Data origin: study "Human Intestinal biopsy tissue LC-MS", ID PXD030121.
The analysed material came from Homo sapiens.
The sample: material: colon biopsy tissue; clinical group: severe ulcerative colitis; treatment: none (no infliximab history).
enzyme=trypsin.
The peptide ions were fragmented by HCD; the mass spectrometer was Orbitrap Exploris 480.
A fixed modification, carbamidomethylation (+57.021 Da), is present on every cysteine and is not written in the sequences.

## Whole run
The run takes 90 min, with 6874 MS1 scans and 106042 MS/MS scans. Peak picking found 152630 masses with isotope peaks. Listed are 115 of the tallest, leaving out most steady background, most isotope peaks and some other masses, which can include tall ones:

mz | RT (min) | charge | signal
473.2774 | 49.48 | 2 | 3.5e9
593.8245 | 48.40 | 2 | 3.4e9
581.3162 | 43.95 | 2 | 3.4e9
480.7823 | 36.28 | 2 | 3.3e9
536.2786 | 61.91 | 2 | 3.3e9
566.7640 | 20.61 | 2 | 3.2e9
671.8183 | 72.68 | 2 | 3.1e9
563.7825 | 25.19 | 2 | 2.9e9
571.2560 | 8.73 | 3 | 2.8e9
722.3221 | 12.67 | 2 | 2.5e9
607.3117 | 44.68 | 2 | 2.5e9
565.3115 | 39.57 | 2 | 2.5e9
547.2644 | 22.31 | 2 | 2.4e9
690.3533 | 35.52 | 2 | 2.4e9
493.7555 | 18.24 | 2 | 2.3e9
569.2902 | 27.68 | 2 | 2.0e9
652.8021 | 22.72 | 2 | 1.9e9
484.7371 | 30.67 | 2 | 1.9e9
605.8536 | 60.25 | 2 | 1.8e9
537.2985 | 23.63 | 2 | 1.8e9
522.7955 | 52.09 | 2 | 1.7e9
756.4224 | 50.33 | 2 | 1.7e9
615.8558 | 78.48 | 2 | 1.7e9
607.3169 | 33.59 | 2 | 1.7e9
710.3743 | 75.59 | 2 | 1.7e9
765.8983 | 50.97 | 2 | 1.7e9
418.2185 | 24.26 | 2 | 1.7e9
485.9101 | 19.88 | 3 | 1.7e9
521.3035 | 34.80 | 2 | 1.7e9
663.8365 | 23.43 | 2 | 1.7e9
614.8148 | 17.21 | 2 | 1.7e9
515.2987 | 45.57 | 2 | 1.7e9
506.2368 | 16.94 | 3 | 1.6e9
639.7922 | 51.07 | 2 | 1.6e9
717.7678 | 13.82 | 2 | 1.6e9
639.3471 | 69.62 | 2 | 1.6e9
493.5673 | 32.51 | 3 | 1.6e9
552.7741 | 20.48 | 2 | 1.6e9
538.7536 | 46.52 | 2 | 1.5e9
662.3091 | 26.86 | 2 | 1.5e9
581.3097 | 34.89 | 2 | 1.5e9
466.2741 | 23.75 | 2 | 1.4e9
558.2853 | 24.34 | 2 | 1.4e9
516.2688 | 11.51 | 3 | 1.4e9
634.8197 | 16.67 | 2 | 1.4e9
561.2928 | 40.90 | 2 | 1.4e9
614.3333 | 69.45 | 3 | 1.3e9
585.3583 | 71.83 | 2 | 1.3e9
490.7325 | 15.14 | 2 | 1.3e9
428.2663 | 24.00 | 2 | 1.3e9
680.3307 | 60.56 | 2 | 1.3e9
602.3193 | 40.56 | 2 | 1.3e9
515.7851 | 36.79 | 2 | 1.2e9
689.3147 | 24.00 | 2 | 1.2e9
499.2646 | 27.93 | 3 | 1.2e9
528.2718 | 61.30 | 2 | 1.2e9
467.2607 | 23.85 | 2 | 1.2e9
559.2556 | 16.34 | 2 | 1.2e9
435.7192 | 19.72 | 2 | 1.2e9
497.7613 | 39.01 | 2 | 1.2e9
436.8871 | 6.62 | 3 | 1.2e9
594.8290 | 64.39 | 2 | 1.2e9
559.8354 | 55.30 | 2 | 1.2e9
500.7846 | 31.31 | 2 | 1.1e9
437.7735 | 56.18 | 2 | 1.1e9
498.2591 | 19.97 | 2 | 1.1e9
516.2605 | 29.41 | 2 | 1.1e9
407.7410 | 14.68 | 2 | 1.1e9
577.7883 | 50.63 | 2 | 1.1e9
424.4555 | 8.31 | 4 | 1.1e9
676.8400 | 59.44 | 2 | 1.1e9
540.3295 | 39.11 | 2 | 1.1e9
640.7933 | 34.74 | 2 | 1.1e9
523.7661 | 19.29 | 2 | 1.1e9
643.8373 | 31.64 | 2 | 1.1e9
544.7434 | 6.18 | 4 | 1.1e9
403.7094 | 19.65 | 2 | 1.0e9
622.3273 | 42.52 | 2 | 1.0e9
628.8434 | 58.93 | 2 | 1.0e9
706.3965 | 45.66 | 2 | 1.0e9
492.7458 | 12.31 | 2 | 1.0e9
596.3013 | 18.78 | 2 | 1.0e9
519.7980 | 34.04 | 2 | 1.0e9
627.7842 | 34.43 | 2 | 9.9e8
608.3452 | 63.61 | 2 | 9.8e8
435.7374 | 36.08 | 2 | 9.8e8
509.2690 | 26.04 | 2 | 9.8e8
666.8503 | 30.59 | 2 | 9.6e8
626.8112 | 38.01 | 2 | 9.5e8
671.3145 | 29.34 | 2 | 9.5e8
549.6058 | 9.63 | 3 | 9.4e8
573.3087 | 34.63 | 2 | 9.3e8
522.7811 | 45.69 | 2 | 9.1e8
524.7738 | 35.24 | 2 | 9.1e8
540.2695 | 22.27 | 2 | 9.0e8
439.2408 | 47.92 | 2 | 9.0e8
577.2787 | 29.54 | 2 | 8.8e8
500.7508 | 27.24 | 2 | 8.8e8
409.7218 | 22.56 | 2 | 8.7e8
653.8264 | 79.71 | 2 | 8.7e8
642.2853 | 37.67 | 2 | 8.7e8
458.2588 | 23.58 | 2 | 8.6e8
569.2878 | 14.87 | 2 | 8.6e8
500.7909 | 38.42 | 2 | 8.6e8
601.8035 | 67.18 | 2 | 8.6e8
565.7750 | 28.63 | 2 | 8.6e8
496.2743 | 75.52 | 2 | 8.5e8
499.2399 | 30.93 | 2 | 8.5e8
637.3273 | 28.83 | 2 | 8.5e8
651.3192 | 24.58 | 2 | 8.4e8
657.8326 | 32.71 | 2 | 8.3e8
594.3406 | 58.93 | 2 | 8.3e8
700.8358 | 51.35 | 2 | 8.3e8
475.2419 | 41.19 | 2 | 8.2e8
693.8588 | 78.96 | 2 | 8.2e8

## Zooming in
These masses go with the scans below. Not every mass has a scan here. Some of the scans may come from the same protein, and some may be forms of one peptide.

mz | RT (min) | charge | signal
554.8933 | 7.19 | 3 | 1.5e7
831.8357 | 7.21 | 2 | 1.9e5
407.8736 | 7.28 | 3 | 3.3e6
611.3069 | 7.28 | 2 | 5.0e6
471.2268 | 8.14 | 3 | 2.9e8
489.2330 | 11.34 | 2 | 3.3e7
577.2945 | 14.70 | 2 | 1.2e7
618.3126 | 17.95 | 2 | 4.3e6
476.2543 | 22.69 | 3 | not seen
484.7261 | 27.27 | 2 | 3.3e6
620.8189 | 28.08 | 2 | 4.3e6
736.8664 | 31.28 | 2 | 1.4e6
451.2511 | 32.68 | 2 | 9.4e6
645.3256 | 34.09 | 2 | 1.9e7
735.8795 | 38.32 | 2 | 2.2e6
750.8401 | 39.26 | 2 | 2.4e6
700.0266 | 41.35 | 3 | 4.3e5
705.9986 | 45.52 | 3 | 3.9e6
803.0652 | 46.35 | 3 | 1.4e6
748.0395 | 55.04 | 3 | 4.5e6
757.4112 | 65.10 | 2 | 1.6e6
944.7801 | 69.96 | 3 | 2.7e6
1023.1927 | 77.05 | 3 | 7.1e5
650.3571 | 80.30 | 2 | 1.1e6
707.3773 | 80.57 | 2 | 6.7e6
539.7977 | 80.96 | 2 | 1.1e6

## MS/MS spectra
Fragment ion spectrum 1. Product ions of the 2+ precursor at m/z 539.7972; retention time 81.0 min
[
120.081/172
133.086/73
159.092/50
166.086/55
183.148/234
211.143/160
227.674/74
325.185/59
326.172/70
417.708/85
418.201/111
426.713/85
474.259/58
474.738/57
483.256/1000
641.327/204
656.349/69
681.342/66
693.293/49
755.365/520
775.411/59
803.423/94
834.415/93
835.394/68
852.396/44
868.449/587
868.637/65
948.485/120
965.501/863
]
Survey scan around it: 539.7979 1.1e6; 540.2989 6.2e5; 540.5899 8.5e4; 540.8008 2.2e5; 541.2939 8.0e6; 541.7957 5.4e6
Peptide call: LPNLGK(carb)HEK
Probability correct: 50%
Also possible: LPNLGKHEK(carb), probability 30%
The site of the modification is ambiguous.
Source protein: Creatine kinase B-type (CKB, P12277), if the peptide is right
Fragment assignments, assuming the first: 641.327: y5 | 868.449: y7 | 965.501: y8 | 483.256: y8^2+ | 211.143: b2 | 325.185: b3 | 948.485: y8-NH3 | 474.738: y8-NH3^2+ | 183.148: a2

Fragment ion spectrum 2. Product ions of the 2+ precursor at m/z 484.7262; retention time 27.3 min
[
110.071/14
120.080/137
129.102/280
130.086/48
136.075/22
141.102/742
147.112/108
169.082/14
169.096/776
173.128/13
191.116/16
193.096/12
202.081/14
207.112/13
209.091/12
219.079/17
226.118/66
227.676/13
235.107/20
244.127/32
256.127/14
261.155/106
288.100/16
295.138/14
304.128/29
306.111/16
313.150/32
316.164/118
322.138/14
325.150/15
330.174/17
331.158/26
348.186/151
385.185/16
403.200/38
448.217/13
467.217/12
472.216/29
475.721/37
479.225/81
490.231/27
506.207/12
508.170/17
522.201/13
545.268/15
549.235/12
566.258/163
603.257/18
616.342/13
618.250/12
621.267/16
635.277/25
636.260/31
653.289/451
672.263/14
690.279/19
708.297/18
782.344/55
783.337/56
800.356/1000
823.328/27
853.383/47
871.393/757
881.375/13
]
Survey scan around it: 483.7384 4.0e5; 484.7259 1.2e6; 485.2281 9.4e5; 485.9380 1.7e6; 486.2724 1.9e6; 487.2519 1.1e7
Peptide call: PAFSSMSNK
Probability correct: 99%
Source protein: Thioredoxin-like protein 1 (TXNL1, O43396)
Fragment assignments: 147.112: y1 | 261.155: y2 | 348.186: y3 | 479.225: y4 | 566.258: y5 | 653.289: y6 | 800.356: y7 | 871.393: y8 | 169.096: b2 | 316.164: b3 | 403.200: b4 | 490.231: b5 | 621.267: b6 | 708.297: b7 | 129.102: y1-H2O | 130.086: y1-NH3 | 244.127: y2-NH3 | 330.174: y3-H2O | 331.158: y3-NH3 | 549.235: y5-NH3 | 635.277: y6-H2O | 636.260: y6-NH3 | 782.344: y7-H2O | 783.337: y7-NH3 | 853.383: y8-H2O | 385.185: b4-H2O | 472.216: b5-H2O | 603.257: b6-H2O | 141.102: a2 | 475.721: p-H2O^2+ | 202.081: internal SN | 207.112: internal FS-CO | 219.079: internal SM | 235.107: internal FS | 288.100: internal SSM-H2O | 304.128: internal FSS-H2O | 306.111: internal SSM | 322.138: internal FSS | 120.080: imm F

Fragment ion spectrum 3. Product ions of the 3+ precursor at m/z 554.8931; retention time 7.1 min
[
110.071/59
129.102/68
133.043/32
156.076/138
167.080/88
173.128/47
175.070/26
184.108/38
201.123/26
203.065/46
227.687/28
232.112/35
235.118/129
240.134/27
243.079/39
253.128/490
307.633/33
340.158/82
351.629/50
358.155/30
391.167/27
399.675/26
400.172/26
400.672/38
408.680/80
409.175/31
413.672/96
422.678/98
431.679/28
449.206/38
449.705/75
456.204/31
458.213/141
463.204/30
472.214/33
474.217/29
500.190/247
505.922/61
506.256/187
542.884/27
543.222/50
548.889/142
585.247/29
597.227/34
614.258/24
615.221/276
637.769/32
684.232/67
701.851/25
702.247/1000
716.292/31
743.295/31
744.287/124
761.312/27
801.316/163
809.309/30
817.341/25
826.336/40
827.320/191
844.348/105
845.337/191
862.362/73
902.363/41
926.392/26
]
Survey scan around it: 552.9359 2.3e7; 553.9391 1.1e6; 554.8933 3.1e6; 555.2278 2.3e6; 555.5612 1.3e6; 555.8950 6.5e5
Peptide call: QMEKDETVSDCSPH
Probability correct: 99%
Source protein: F-actin-capping protein subunit beta (CAPZB, P47756)
Fragment assignments: 156.076: y1 | 253.128: y2 | 340.158: y3 | 500.190: y4 | 615.221: y5 | 702.247: y6 | 351.629: y6^2+ | 801.316: y7 | 902.363: y8 | 637.769: y11^2+ | 761.312: b6 | 862.362: b7 | 431.679: b7^2+ | 235.118: y2-H2O | 684.232: y6-H2O | 243.079: b2-NH3 | 614.258: b5-H2O | 307.633: b5-H2O^2+ | 743.295: b6-H2O | 744.287: b6-NH3 | 844.348: b7-H2O | 845.337: b7-NH3 | 422.678: b7-H2O^2+ | 472.214: b8-H2O^2+ | 232.112: a2 | 548.889: p-H2O^3+ | 173.128: internal TV-CO | 175.070: internal SD-CO | 201.123: internal TV | 203.065: internal SD | 474.217: internal KDET | 110.071: imm H | 133.043: imm C(cam)

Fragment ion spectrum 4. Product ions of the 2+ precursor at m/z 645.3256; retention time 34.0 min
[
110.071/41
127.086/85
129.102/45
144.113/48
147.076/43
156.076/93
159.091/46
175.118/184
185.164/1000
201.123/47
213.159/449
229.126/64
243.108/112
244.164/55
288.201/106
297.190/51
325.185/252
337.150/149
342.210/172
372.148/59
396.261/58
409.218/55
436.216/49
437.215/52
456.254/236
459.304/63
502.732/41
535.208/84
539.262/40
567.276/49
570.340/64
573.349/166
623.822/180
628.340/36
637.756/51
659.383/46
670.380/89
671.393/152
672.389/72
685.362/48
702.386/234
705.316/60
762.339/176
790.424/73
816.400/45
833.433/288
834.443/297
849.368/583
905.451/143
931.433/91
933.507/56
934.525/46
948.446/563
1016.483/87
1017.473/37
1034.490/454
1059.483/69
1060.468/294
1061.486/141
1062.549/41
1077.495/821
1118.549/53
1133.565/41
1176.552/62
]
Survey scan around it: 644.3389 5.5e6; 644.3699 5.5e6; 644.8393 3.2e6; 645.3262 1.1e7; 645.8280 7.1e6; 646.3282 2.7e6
Peptide call: LVEDMENK(carb)IR
Probability correct: 90%
Source protein: F-actin-capping protein subunit beta (CAPZB, P47756)
Fragment assignments: 175.118: y1 | 288.201: y2 | 459.304: y3 | 573.349: y4 | 702.386: y5 | 833.433: y6 | 948.446: y7 | 1077.495: y8 | 539.262: y8^2+ | 1176.552: y9 | 213.159: b2 | 685.362: y5-NH3 | 816.400: y6-NH3 | 931.433: y7-NH3 | 1059.483: y8-H2O | 1060.468: y8-NH3 | 185.164: a2 | 834.443: y6 13C

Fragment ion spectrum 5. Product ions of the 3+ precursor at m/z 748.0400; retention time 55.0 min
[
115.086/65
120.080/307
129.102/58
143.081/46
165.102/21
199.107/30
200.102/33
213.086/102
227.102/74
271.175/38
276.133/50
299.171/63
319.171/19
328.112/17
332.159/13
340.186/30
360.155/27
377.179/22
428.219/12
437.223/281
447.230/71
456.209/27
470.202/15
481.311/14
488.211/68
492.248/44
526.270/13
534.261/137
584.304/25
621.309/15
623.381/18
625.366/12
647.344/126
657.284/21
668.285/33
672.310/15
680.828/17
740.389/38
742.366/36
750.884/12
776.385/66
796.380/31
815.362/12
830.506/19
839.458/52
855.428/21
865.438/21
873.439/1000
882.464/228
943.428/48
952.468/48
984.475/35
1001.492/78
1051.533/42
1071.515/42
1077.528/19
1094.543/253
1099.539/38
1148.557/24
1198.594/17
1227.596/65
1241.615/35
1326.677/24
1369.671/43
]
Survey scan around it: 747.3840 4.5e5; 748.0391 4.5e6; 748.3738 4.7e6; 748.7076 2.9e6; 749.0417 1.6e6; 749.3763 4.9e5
Peptide call: (carb)-VGVKPVGSDPDFQPELSGAGSR
Probability correct: 85%
Source protein: Thioredoxin-like protein 1 (TXNL1, O43396)
Fragment assignments: 319.171: y3 | 447.230: y5 | 534.261: y6 | 647.344: y7 | 776.385: y8 | 873.439: y9 | 437.223: y9^2+ | 1001.492: y10 | 1148.557: y11 | 680.828: y13^2+ | 143.081: b1 | 200.102: b2 | 299.171: b3 | 623.381: b6 | 882.464: b9 | 1094.543: b11 | 1241.615: b12 | 621.309: b12^2+ | 1369.671: b13 | 855.428: y9-H2O | 428.219: y9-H2O^2+ | 984.475: y10-NH3 | 492.248: y10-H2O^2+ | 672.310: y13-NH3^2+ | 865.438: b9-NH3 | 115.086: a1 | 271.175: a3 | 742.366: p-NH3^3+ | 199.107: internal PE-CO | 213.086: internal DP | 227.102: internal PE | 276.133: internal FQ | 328.112: internal DPD | 340.186: internal PEL | 360.155: internal PDF | 456.209: internal PVGSD | 488.211: internal PDFQ | 120.080: imm F

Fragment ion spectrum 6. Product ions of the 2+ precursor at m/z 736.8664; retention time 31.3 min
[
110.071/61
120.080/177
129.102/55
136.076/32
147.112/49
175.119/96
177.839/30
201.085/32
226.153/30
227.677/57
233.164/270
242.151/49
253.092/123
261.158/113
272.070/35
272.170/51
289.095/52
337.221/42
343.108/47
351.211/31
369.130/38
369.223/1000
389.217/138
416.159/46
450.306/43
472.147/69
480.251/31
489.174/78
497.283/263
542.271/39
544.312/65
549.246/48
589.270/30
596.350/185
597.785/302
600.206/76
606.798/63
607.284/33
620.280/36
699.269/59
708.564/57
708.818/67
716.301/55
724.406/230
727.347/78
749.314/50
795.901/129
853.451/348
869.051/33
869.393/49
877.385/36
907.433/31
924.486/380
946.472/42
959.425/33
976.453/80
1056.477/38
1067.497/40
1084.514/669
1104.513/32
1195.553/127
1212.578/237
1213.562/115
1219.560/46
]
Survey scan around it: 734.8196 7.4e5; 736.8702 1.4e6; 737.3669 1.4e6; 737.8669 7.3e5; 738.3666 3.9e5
Peptide call: FLQCAEQVQPPR
Probability correct: 99%
Source protein: Coiled-coil-helix-coiled-coil-helix domain-containing protein 5 (CHCHD5, Q9BSY4)
Fragment assignments: 175.119: y1 | 272.170: y2 | 369.223: y3 | 497.283: y4 | 596.350: y5 | 724.406: y6 | 853.451: y7 | 924.486: y8 | 1084.514: y9 | 1212.578: y10 | 606.798: y10^2+ | 261.158: b2 | 389.217: b3 | 549.246: b4 | 620.280: b5 | 877.385: b7 | 976.453: b8 | 1104.513: b9 | 351.211: y3-H2O | 480.251: y4-NH3 | 1067.497: y9-NH3 | 1195.553: y10-NH3 | 597.785: y10-H2O^2+ | 959.425: b8-NH3 | 233.164: a2 | 201.085: internal AE | 242.151: internal LQ | 289.095: internal QC | 489.174: internal QCAE | 120.080: imm F

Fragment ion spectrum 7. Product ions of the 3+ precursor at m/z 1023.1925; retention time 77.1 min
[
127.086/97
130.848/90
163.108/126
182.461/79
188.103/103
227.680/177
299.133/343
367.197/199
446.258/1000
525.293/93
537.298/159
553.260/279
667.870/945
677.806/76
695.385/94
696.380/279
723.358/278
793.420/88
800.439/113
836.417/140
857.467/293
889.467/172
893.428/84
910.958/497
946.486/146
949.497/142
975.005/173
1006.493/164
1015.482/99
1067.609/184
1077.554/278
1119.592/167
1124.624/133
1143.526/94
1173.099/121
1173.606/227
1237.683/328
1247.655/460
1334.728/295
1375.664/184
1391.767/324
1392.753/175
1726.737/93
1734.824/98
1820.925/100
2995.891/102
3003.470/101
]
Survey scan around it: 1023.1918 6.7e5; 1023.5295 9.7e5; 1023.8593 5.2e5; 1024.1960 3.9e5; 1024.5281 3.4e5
Peptide call: GIP(ox)GPVGEP(ox)GLLGAP(ox)GQMGPP(ox)GPLGP(ox)SGLP(ox)GLK
Probability correct: 30%
Source protein: Collagen alpha-3(V) chain (COL5A3, P25940), if the peptide is right
Fragment assignments: 800.439: y8 | 857.467: y9 | 1067.609: y11 | 1124.624: y12 | 1237.683: y13 | 1334.728: y14 | 667.870: y14^2+ | 1391.767: y15 | 696.380: y15^2+ | 1820.925: y19 | 910.958: y19^2+ | 946.486: y20^2+ | 975.005: y21^2+ | 1173.099: y25^2+ | 537.298: b6 | 723.358: b8 | 836.417: b9 | 893.428: b10 | 1119.592: b12 | 1247.655: b14 | 525.293: y11-H2O^2+ | 299.133: internal P(ox)GQ | 367.197: internal P(ox)GPV | 553.260: internal P(ox)GPVGE | 1173.606: y25^2+ 13C

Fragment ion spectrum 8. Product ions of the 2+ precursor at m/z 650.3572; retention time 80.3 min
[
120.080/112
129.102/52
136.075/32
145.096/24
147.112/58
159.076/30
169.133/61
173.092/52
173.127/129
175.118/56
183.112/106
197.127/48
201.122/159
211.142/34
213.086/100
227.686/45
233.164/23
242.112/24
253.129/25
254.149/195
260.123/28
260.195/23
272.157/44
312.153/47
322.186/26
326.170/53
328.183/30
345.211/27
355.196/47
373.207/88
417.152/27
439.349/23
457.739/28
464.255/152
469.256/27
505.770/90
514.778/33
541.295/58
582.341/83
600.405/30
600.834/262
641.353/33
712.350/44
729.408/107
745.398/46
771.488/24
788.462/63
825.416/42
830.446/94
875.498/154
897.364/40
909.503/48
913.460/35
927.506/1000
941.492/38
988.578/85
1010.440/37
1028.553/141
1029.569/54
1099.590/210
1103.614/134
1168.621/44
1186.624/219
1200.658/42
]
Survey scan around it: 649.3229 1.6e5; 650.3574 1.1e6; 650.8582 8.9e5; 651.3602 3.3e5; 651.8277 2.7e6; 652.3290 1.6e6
Peptide call: ISATPTFLFFR
Probability correct: 99%
Source protein: Thioredoxin-like protein 1 (TXNL1, O43396)
Fragment assignments: 175.118: y1 | 322.186: y2 | 469.256: y3 | 582.341: y4 | 729.408: y5 | 830.446: y6 | 927.506: y7 | 464.255: y7^2+ | 1028.553: y8 | 514.778: y8^2+ | 1099.590: y9 | 1186.624: y10 | 201.122: b2 | 272.157: b3 | 373.207: b4 | 909.503: y7-H2O | 505.770: y8-H2O^2+ | 541.295: y9-H2O^2+ | 1168.621: y10-H2O | 183.112: b2-H2O | 254.149: b3-H2O | 355.196: b4-H2O | 173.127: a2 | 345.211: a4 | 641.353: p-H2O^2+ | 145.096: internal AT-CO | 159.076: internal SA | 173.092: internal AT | 242.112: internal SAT-H2O | 260.123: internal SAT | 120.080: imm F

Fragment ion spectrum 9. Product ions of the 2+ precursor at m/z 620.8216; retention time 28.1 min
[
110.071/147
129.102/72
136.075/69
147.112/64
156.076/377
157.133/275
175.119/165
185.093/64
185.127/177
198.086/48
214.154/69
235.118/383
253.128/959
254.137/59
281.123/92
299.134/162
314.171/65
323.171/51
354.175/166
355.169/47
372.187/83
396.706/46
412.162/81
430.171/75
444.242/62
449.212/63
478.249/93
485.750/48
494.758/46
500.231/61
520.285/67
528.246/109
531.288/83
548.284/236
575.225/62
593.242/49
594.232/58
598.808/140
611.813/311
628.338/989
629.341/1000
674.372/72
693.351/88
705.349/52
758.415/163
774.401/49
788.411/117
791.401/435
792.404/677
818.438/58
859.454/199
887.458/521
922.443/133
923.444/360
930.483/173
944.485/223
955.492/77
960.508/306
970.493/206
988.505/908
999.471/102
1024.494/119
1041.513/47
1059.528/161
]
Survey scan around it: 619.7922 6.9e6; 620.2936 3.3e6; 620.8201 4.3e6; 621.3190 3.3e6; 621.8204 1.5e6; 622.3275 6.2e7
Peptide call: RYEVPLETPH
Probability correct: 90%
Source protein: Lysosomal alpha-glucosidase (GAA, P10253)
Fragment assignments: 156.076: y1 | 253.128: y2 | 354.175: y3 | 693.351: y6 | 449.212: b3 | 548.284: b4 | 323.171: b5^2+ | 758.415: b6 | 887.458: b7 | 988.505: b8 | 494.758: b8^2+ | 235.118: y2-H2O | 970.493: b8-H2O | 485.750: b8-H2O^2+ | 520.285: a4 | 960.508: a8 | 611.813: p-H2O^2+ | 110.071: imm H | 136.075: imm Y

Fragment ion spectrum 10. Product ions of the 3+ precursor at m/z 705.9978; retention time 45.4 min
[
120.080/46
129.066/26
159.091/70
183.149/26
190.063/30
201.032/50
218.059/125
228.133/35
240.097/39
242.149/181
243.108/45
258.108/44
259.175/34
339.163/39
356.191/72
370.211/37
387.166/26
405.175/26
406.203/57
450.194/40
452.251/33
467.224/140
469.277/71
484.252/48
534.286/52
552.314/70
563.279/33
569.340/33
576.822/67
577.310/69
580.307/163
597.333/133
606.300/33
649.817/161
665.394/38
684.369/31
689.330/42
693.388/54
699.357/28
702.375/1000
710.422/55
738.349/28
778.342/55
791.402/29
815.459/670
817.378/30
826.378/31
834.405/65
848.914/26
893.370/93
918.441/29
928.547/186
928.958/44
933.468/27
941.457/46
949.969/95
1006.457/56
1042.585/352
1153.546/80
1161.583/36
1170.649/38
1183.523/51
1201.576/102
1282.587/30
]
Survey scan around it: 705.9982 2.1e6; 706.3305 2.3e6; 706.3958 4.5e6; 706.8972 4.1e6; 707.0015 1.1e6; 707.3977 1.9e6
Peptide call: GCWDSIHVVEVQEK(carb)SSGR
Probability correct: 40%
Source protein: F-actin-capping protein subunit beta (CAPZB, P47756), if the peptide is right
Fragment assignments: 406.203: y4 | 577.310: y5 | 834.405: y7 | 933.468: y8 | 1161.583: y10 | 699.357: y12^2+ | 949.969: y16^2+ | 218.059: b2 | 1183.523: b10 | 1282.587: b11 | 817.378: y7-NH3 | 941.457: y16-NH3^2+ | 190.063: a2 | 159.091: imm W

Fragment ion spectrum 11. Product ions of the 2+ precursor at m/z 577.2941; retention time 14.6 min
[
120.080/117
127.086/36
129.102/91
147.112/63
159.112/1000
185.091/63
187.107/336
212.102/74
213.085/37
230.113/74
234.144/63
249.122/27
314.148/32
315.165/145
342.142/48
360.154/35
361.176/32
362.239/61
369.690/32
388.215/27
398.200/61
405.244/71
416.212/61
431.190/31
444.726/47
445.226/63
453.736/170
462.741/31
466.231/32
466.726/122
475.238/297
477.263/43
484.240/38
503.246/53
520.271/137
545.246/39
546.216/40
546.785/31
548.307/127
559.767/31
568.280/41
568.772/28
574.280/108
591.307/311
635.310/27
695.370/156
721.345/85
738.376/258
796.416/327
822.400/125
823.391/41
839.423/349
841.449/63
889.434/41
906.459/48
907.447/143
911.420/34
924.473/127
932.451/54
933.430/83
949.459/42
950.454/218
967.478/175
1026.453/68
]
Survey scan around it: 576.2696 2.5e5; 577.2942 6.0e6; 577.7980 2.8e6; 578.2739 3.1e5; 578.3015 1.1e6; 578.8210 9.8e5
Peptide call: SVQTFADK(carb)SK
Probability correct: 90%
Source protein: F-actin-capping protein subunit beta (CAPZB, P47756)
Fragment assignments: 147.112: y1 | 234.144: y2 | 405.244: y3 | 520.271: y4 | 591.307: y5 | 738.376: y6 | 369.690: y6^2+ | 839.423: y7 | 967.478: y8 | 484.240: y8^2+ | 187.107: b2 | 315.165: b3 | 416.212: b4 | 129.102: y1-H2O | 388.215: y3-NH3 | 503.246: y4-NH3 | 574.280: y5-NH3 | 721.345: y6-NH3 | 361.176: y6-NH3^2+ | 822.400: y7-NH3 | 950.454: y8-NH3 | 475.238: y8-H2O^2+ | 398.200: b4-H2O | 159.112: a2 | 212.102: internal QT-H2O | 230.113: internal QT | 249.122: internal TF | 120.080: imm F

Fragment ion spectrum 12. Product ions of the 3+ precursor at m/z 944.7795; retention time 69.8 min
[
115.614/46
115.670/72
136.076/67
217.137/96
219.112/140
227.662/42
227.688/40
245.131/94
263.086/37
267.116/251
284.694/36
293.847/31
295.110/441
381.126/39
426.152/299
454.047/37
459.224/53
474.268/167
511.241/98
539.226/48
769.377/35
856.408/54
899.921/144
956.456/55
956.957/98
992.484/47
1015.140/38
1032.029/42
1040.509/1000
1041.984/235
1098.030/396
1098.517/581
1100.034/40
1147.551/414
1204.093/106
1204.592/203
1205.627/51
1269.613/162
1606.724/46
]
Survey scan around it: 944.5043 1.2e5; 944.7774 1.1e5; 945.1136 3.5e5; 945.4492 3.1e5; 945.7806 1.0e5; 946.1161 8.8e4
Peptide call: YMMIVDPAISSSGPAGSYRPYDEGLR
Probability correct: 90%
Source protein: Lysosomal alpha-glucosidase (GAA, P10253)
Fragment assignments: 474.268: y4 | 769.377: y14^2+ | 856.408: y16^2+ | 899.921: y17^2+ | 956.456: y18^2+ | 1040.509: y20^2+ | 1098.030: y21^2+ | 1147.551: y22^2+ | 1204.093: y23^2+ | 1269.613: y24^2+ | 295.110: b2 | 426.152: b3 | 539.226: b4 | 992.484: b19^2+ | 267.116: a2 | 511.241: a4 | 217.137: internal MI-CO | 245.131: internal MI | 263.086: internal MM | 459.224: internal MIVD | 136.076: imm Y | 956.957: y18^2+ 13C | 1204.592: y23^2+ 13C

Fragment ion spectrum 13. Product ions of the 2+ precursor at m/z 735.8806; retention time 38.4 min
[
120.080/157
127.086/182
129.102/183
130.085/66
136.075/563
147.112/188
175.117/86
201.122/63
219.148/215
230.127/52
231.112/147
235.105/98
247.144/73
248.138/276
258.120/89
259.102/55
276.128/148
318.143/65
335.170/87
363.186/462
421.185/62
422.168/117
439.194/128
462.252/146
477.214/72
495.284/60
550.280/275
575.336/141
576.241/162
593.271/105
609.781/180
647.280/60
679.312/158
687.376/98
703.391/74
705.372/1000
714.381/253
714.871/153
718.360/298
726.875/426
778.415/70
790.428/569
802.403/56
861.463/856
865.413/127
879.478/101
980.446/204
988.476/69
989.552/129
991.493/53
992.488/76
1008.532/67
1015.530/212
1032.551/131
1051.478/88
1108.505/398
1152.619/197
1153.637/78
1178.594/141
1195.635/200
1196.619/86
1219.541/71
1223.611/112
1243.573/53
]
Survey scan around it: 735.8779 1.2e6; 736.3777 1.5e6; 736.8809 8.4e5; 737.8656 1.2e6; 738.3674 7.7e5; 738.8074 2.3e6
Peptide call: QFYK(carb)ASQLVSEK
Probability correct: 90%
Source protein: Endophilin-A2 (SH3GL1, Q99961)
Fragment assignments: 147.112: y1 | 363.186: y3 | 462.252: y4 | 575.336: y5 | 703.391: y6 | 790.428: y7 | 861.463: y8 | 1032.551: y9 | 1195.635: y10 | 276.128: b2 | 439.194: b3 | 129.102: y1-H2O | 130.085: y1-NH3 | 1015.530: y9-NH3 | 258.120: b2-H2O | 259.102: b2-NH3 | 421.185: b3-H2O | 422.168: b3-NH3 | 593.271: b4-NH3 | 991.493: b8-H2O | 992.488: b8-NH3 | 1178.594: b10-NH3 | 248.138: a2 | 726.875: p-H2O^2+ | 335.170: internal YK(carb) | 120.080: imm F | 136.075: imm Y

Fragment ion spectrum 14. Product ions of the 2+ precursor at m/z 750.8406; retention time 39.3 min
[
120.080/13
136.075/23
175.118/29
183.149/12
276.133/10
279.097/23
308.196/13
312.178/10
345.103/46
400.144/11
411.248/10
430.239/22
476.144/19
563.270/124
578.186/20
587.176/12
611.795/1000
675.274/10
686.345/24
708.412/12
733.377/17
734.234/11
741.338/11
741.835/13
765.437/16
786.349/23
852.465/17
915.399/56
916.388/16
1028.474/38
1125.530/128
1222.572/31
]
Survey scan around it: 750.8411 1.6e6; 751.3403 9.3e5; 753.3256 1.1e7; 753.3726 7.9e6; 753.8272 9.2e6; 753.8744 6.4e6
Peptide call: YDPPLED(-h2o)GAMPSAR
Probability correct: 75%
Also possible: YDPPLE(-h2o)DGAMPSAR, probability 5%
The site of the modification is ambiguous.
Source protein: F-actin-capping protein subunit beta (CAPZB, P47756), if the peptide is right
Fragment assignments, assuming the first: 175.118: y1 | 430.239: y4 | 786.349: y8 | 915.399: y9 | 1028.474: y10 | 1125.530: y11 | 563.270: y11^2+ | 1222.572: y12 | 611.795: y12^2+ | 279.097: b2 | 741.835: p-H2O^2+ | 308.196: internal PPL | 136.075: imm Y

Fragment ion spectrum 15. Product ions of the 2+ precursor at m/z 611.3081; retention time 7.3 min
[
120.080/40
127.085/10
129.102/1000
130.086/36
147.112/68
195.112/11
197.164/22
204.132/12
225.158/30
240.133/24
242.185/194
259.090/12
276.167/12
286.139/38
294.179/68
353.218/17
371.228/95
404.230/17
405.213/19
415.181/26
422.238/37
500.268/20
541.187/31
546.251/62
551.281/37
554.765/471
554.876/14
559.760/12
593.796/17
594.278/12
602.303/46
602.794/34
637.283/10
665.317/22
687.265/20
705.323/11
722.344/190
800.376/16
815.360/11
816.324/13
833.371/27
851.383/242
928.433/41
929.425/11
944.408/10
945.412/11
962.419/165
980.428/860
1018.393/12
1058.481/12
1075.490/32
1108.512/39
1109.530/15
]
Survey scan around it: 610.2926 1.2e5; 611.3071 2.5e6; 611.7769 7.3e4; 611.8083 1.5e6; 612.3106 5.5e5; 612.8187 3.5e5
Peptide call: LKEEGNEQFK
Probability correct: 99%
Source protein: Tetratricopeptide repeat protein 1 (TTC1, Q99614)
Fragment assignments: 147.112: y1 | 294.179: y2 | 422.238: y3 | 551.281: y4 | 665.317: y5 | 722.344: y6 | 851.383: y7 | 980.428: y8 | 1108.512: y9 | 554.765: y9^2+ | 242.185: b2 | 371.228: b3 | 500.268: b4 | 800.376: b7 | 928.433: b8 | 129.102: y1-H2O | 130.086: y1-NH3 | 404.230: y3-H2O | 405.213: y3-NH3 | 705.323: y6-NH3 | 833.371: y7-H2O | 962.419: y8-H2O | 546.251: y9-NH3^2+ | 225.158: b2-NH3 | 353.218: b3-H2O | 1058.481: b9-NH3 | 602.303: p-H2O^2+ | 602.794: p-NH3^2+ | 259.090: internal EE | 120.080: imm F

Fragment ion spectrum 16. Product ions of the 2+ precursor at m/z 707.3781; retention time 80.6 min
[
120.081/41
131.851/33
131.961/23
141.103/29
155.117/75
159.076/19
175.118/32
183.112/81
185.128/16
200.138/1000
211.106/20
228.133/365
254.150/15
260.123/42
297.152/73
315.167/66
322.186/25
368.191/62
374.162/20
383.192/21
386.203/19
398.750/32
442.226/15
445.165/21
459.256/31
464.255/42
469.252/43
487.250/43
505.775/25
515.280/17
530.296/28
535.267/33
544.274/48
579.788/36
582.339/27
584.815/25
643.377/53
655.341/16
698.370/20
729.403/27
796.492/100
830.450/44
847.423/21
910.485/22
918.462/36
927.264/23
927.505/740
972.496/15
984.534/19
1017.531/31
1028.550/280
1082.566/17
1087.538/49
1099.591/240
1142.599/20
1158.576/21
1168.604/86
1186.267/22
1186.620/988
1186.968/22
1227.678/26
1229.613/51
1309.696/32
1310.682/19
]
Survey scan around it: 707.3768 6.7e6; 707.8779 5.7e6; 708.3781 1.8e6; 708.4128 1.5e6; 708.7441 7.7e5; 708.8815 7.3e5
Compared with scan 8, this peptide measures about 114.04 Da heavier. Recurring here: scan 8's y4, y5, y6, y7, y7^2+, y8, y9 and y10. Moved by the same mass: that scan's b2 to 315.167 (b3 here), b3 to 386.203 (b4 here), b4 to 487.250 (b5 here).
Peptide call: NISATPTFLFFR
Probability correct: 99%
Source protein: Thioredoxin-like protein 1 (TXNL1, O43396)
Fragment assignments: 175.118: y1 | 322.186: y2 | 469.252: y3 | 582.339: y4 | 729.403: y5 | 830.450: y6 | 927.505: y7 | 464.255: y7^2+ | 1028.550: y8 | 1099.591: y9 | 1186.620: y10 | 228.133: b2 | 315.167: b3 | 386.203: b4 | 487.250: b5 | 910.485: y7-NH3 | 505.775: y8-H2O^2+ | 1082.566: y9-NH3 | 1168.604: y10-H2O | 584.815: y10-H2O^2+ | 211.106: b2-NH3 | 297.152: b3-H2O | 368.191: b4-H2O | 200.138: a2 | 459.256: a5 | 698.370: p-H2O^2+ | 159.076: internal SA | 260.123: internal SAT | 120.081: imm F

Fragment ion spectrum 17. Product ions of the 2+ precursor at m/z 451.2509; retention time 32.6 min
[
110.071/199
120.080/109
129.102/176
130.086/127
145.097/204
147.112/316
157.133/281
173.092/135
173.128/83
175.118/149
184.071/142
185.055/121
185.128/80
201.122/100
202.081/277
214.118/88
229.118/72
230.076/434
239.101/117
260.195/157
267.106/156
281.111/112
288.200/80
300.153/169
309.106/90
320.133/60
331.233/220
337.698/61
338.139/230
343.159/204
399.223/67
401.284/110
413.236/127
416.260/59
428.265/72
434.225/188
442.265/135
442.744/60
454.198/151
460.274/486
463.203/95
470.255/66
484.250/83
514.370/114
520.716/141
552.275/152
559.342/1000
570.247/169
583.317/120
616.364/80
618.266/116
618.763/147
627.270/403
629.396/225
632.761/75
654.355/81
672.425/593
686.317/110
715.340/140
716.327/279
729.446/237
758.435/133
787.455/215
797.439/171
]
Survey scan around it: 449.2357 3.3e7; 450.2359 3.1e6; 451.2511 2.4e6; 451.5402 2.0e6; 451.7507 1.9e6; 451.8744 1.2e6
Peptide call: NDLVEALK
Probability correct: 99%
Source protein: F-actin-capping protein subunit beta (CAPZB, P47756)
Fragment assignments: 147.112: y1 | 260.195: y2 | 331.233: y3 | 460.274: y4 | 559.342: y5 | 672.425: y6 | 787.455: y7 | 230.076: b2 | 343.159: b3 | 129.102: y1-H2O | 130.086: y1-NH3 | 442.265: y4-H2O | 202.081: a2 | 300.153: internal VEA | 413.236: internal LVEA
Likely also present: KWLPELVEHAK (3+, m/z 450.59): 428.265: b3 | 484.250: y4 | 583.317: y5 | 654.355: b5

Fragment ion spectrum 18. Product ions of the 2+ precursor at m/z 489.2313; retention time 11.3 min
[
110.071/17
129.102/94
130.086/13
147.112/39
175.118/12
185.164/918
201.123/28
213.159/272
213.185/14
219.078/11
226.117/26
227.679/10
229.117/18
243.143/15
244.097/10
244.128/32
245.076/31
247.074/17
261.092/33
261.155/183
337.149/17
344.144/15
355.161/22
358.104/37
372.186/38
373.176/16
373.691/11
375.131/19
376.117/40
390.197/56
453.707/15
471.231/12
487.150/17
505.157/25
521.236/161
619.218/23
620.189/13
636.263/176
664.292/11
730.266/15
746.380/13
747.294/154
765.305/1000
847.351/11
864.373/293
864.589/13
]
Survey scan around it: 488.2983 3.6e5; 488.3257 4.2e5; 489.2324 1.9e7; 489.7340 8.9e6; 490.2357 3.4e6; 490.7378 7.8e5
Relative to scan 4, the neutral mass is about 312.19 Da lighter. Recurring here: scan 4's b2. Moved by the same mass: scan 4's y3 to 147.112 (y1 here), y4 to 261.155 (y2 here), y5 to 390.197 (y3 here), y6 to 521.236 (y4 here), y7 to 636.263 (y5 here).
Peptide call: LVEDMENK
Probability correct: 99%
Source protein: F-actin-capping protein subunit beta (CAPZB, P47756)
Fragment assignments: 147.112: y1 | 261.155: y2 | 390.197: y3 | 521.236: y4 | 636.263: y5 | 765.305: y6 | 864.373: y7 | 213.159: b2 | 129.102: y1-H2O | 130.086: y1-NH3 | 243.143: y2-H2O | 244.128: y2-NH3 | 372.186: y3-H2O | 747.294: y6-H2O | 847.351: y7-NH3 | 185.164: a2 | 201.123: internal VE-CO | 219.078: internal DM-CO | 229.117: internal VE | 245.076: internal ED | 247.074: internal DM | 261.092: internal ME | 344.144: internal VED | 358.104: internal EDM-H2O | 375.131: internal MEN | 376.117: internal EDM | 505.157: internal EDME

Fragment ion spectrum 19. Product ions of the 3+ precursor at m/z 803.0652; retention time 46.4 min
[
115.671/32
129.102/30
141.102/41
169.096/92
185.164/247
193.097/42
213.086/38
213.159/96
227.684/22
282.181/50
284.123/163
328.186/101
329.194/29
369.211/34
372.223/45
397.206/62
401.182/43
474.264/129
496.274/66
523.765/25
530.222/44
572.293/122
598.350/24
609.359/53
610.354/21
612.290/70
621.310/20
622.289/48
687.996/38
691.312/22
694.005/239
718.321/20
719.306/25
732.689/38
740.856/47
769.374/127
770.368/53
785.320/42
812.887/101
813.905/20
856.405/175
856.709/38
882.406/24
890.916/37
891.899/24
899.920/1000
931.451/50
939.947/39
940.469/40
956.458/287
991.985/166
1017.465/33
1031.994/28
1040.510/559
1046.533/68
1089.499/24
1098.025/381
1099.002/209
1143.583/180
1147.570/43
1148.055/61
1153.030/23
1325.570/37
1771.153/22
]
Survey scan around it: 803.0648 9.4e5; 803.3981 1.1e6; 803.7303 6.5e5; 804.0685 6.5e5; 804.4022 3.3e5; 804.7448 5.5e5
Against scan 12, the neutral mass is about 425.14 Da lighter. Shared peaks include scan 12's y4, y14^2+, y16^2+, y17^2+, y18^2+, y20^2+, y21^2+ and y22^2+.
Peptide call: IVDPAISSSGPAGSYRPYDEGLR
Probability correct: 99%
Source protein: Lysosomal alpha-glucosidase (GAA, P10253)
Fragment assignments: 474.264: y4 | 740.856: y13^2+ | 769.374: y14^2+ | 812.887: y15^2+ | 856.405: y16^2+ | 899.920: y17^2+ | 956.458: y18^2+ | 991.985: y19^2+ | 1040.510: y20^2+ | 694.005: y20^3+ | 1098.025: y21^2+ | 1147.570: y22^2+ | 213.159: b2 | 328.186: b3 | 496.274: b5 | 609.359: b6 | 1031.994: b20^2+ | 890.916: y17-H2O^2+ | 1089.499: y21-NH3^2+ | 185.164: a2 | 141.102: internal PA-CO | 169.096: internal PA | 213.086: internal DP | 282.181: internal PAI | 284.123: internal DPA | 369.211: internal PAIS | 397.206: internal DPAI

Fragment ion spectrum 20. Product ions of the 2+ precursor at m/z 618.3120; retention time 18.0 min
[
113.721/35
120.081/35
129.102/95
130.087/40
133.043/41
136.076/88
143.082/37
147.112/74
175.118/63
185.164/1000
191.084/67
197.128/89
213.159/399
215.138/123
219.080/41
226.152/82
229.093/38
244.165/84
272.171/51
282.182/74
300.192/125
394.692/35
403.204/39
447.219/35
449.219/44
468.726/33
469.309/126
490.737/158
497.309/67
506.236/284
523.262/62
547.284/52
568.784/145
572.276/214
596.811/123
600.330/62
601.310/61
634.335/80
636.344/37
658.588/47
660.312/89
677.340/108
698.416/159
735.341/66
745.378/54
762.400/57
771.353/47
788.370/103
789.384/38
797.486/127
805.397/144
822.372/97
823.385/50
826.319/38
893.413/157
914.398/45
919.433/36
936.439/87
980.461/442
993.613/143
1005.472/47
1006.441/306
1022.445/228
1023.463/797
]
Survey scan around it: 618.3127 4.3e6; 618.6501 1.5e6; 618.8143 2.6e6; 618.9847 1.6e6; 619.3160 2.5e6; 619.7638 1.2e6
Peptide call: VISMQK(carb)GGNMK
Probability correct: 90%
Source protein: Creatine kinase B-type (CKB, P12277)
Fragment assignments: 147.112: y1 | 449.219: y4 | 506.236: y5 | 677.340: y6 | 805.397: y7 | 403.204: y7^2+ | 936.439: y8 | 468.726: y8^2+ | 1023.463: y9 | 568.784: y10^2+ | 213.159: b2 | 300.192: b3 | 129.102: y1-H2O | 130.087: y1-NH3 | 660.312: y6-NH3 | 788.370: y7-NH3 | 394.692: y7-NH3^2+ | 1005.472: y9-H2O | 1006.441: y9-NH3 | 282.182: b3-H2O | 185.164: a2 | 191.084: internal SM-CO | 219.080: internal SM | 229.093: internal GGN

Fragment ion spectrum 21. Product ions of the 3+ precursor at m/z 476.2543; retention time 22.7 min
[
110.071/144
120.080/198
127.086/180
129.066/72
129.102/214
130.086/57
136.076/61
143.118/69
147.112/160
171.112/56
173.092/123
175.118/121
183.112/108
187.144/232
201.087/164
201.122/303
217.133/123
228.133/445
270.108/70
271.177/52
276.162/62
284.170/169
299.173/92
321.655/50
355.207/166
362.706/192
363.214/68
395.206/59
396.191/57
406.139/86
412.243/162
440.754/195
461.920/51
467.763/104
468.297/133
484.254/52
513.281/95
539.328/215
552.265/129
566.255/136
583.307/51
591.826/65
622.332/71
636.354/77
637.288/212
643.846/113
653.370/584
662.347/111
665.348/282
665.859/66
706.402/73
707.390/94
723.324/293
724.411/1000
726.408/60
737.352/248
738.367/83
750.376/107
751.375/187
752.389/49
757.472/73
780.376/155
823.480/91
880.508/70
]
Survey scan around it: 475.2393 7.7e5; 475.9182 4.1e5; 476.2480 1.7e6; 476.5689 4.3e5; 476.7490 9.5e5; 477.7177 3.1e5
Peptide call: PFSNSHNALK(carb)LR
Probability correct: 35%
Also possible: AGYSQRGAPLGPPR, probability 5%
More than one peptide fits the precursor and some of the fragments.
Source protein: Creatine kinase B-type (CKB, P12277), if the peptide is right
Fragment assignments, assuming the first: 175.118: y1 | 757.472: y6 | 591.826: y10^2+ | 665.348: y11^2+ | 271.177: y2-NH3 | 583.307: y10-NH3^2+ | 217.133: a2 | 110.071: imm H | 120.080: imm F

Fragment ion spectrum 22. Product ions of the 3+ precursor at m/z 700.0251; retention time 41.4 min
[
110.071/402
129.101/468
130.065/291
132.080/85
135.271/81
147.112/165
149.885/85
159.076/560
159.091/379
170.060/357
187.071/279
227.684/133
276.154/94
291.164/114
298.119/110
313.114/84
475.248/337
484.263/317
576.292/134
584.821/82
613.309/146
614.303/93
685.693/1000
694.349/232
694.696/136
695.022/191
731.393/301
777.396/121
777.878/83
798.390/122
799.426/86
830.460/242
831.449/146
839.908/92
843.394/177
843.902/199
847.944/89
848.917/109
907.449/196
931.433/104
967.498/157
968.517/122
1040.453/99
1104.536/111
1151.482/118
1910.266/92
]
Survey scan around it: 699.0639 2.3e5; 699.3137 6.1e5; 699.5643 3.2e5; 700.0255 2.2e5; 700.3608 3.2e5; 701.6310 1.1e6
Peptide call: K(carb)IKGCWDSIHVVEVQEK
Probability correct: 85%
Source protein: F-actin-capping protein subunit beta (CAPZB, P47756)
Fragment assignments: 147.112: y1 | 276.154: y2 | 731.393: y6 | 830.460: y7 | 484.263: y8^2+ | 843.394: y14^2+ | 907.449: y15^2+ | 931.433: b7 | 798.390: b13^2+ | 847.944: b14^2+ | 129.101: y1-H2O | 614.303: y5-H2O | 613.309: b5-NH3 | 967.498: b16-H2O^2+ | 694.349: p-NH3^3+ | 110.071: imm H | 159.091: imm W | 843.902: y14^2+ 13C

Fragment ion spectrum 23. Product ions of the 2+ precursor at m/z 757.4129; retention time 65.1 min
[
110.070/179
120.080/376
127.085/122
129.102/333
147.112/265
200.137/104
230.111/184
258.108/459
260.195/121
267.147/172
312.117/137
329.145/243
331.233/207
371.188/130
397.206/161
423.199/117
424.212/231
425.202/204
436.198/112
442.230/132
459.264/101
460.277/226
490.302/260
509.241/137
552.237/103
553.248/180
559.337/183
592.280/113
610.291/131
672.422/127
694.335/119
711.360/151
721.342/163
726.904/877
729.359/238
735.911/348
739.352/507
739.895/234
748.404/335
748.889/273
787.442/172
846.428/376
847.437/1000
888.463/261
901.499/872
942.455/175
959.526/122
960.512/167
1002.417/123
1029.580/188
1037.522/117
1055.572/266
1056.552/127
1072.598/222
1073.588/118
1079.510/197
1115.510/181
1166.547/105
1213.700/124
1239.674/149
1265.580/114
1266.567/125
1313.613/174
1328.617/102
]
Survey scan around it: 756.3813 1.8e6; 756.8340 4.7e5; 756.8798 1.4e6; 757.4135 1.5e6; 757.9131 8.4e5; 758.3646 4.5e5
Against scan 17, the neutral mass is about 612.32 Da heavier. Shared peaks include that scan's y1, y2, y3, y4, y5, y6 and y7.
Peptide call: QEALK(carb)NDLVEALK
Probability correct: 90%
Source protein: F-actin-capping protein subunit beta (CAPZB, P47756)
Fragment assignments: 147.112: y1 | 260.195: y2 | 331.233: y3 | 460.277: y4 | 559.337: y5 | 672.422: y6 | 787.442: y7 | 901.499: y8 | 1072.598: y9 | 258.108: b2 | 329.145: b3 | 442.230: b4 | 129.102: y1-H2O | 1055.572: y9-NH3 | 1239.674: y11-NH3 | 312.117: b3-NH3 | 424.212: b4-H2O | 425.202: b4-NH3 | 1037.522: b9-NH3 | 1166.547: b10-NH3 | 230.111: a2 | 748.404: p-H2O^2+ | 748.889: p-NH3^2+

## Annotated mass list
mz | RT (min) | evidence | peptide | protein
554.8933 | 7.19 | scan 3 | QMEKDETVSDCSPH | CAPZB
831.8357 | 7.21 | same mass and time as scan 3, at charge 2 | QMEKDETVSDCSPH | CAPZB
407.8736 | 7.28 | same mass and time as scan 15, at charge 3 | LKEEGNEQFK | TTC1
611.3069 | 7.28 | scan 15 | LKEEGNEQFK | TTC1
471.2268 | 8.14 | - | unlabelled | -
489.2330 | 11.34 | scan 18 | LVEDMENK | CAPZB
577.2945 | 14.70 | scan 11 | SVQTFADK(carb)SK | CAPZB
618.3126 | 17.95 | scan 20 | VISMQK(carb)GGNMK | CKB
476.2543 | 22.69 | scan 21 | PFSNSHNALK(carb)LR (only a guess) | CKB, if the peptide is right
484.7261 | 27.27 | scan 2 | PAFSSMSNK | TXNL1
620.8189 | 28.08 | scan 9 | RYEVPLETPH | GAA
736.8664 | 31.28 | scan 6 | FLQCAEQVQPPR | CHCHD5
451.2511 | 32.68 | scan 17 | NDLVEALK | CAPZB
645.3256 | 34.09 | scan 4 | LVEDMENK(carb)IR | CAPZB
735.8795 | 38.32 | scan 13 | QFYK(carb)ASQLVSEK | SH3GL1
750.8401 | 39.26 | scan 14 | YDPPLED(-h2o)GAMPSAR (uncertain) | CAPZB, if the peptide is right
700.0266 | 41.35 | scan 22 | K(carb)IKGCWDSIHVVEVQEK | CAPZB
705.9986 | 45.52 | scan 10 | GCWDSIHVVEVQEK(carb)SSGR (only a guess) | CAPZB, if the peptide is right
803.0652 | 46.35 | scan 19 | IVDPAISSSGPAGSYRPYDEGLR | GAA
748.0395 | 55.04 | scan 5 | (carb)-VGVKPVGSDPDFQPELSGAGSR | TXNL1
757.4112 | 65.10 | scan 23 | QEALK(carb)NDLVEALK | CAPZB
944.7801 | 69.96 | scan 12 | YMMIVDPAISSSGPAGSYRPYDEGLR | GAA
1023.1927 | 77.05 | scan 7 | GIP(ox)GPVGEP(ox)GLLGAP(ox)GQMGPP(ox)GPLGP(ox)SGLP(ox)GLK (only a guess) | COL5A3, if the peptide is right
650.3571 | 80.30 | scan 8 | ISATPTFLFFR | TXNL1
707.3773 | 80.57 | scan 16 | NISATPTFLFFR | TXNL1
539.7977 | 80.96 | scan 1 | LPNLGK(carb)HEK (uncertain) | CKB, if the peptide is right

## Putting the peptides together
- Scans 2, 5, 8 and 16: 4 peptides of Thioredoxin-like protein 1 (TXNL1, O43396). These scans cover residues 2-23, 42-50 and 72-83 of its 289 residues.
- Scans 3, 4, 11, 17, 18, 22 and 23: 7 peptides of F-actin-capping protein subunit beta (CAPZB, P47756). These scans cover residues 143-159, 196-209, 216-225 and 245-267 of its 272 residues. Scans 10 and 14 may belong here too.
- Scans 9, 12 and 19: 3 peptides of Lysosomal alpha-glucosidase (GAA, P10253). These scans cover residues 190-199 and 438-463 of its 952 residues.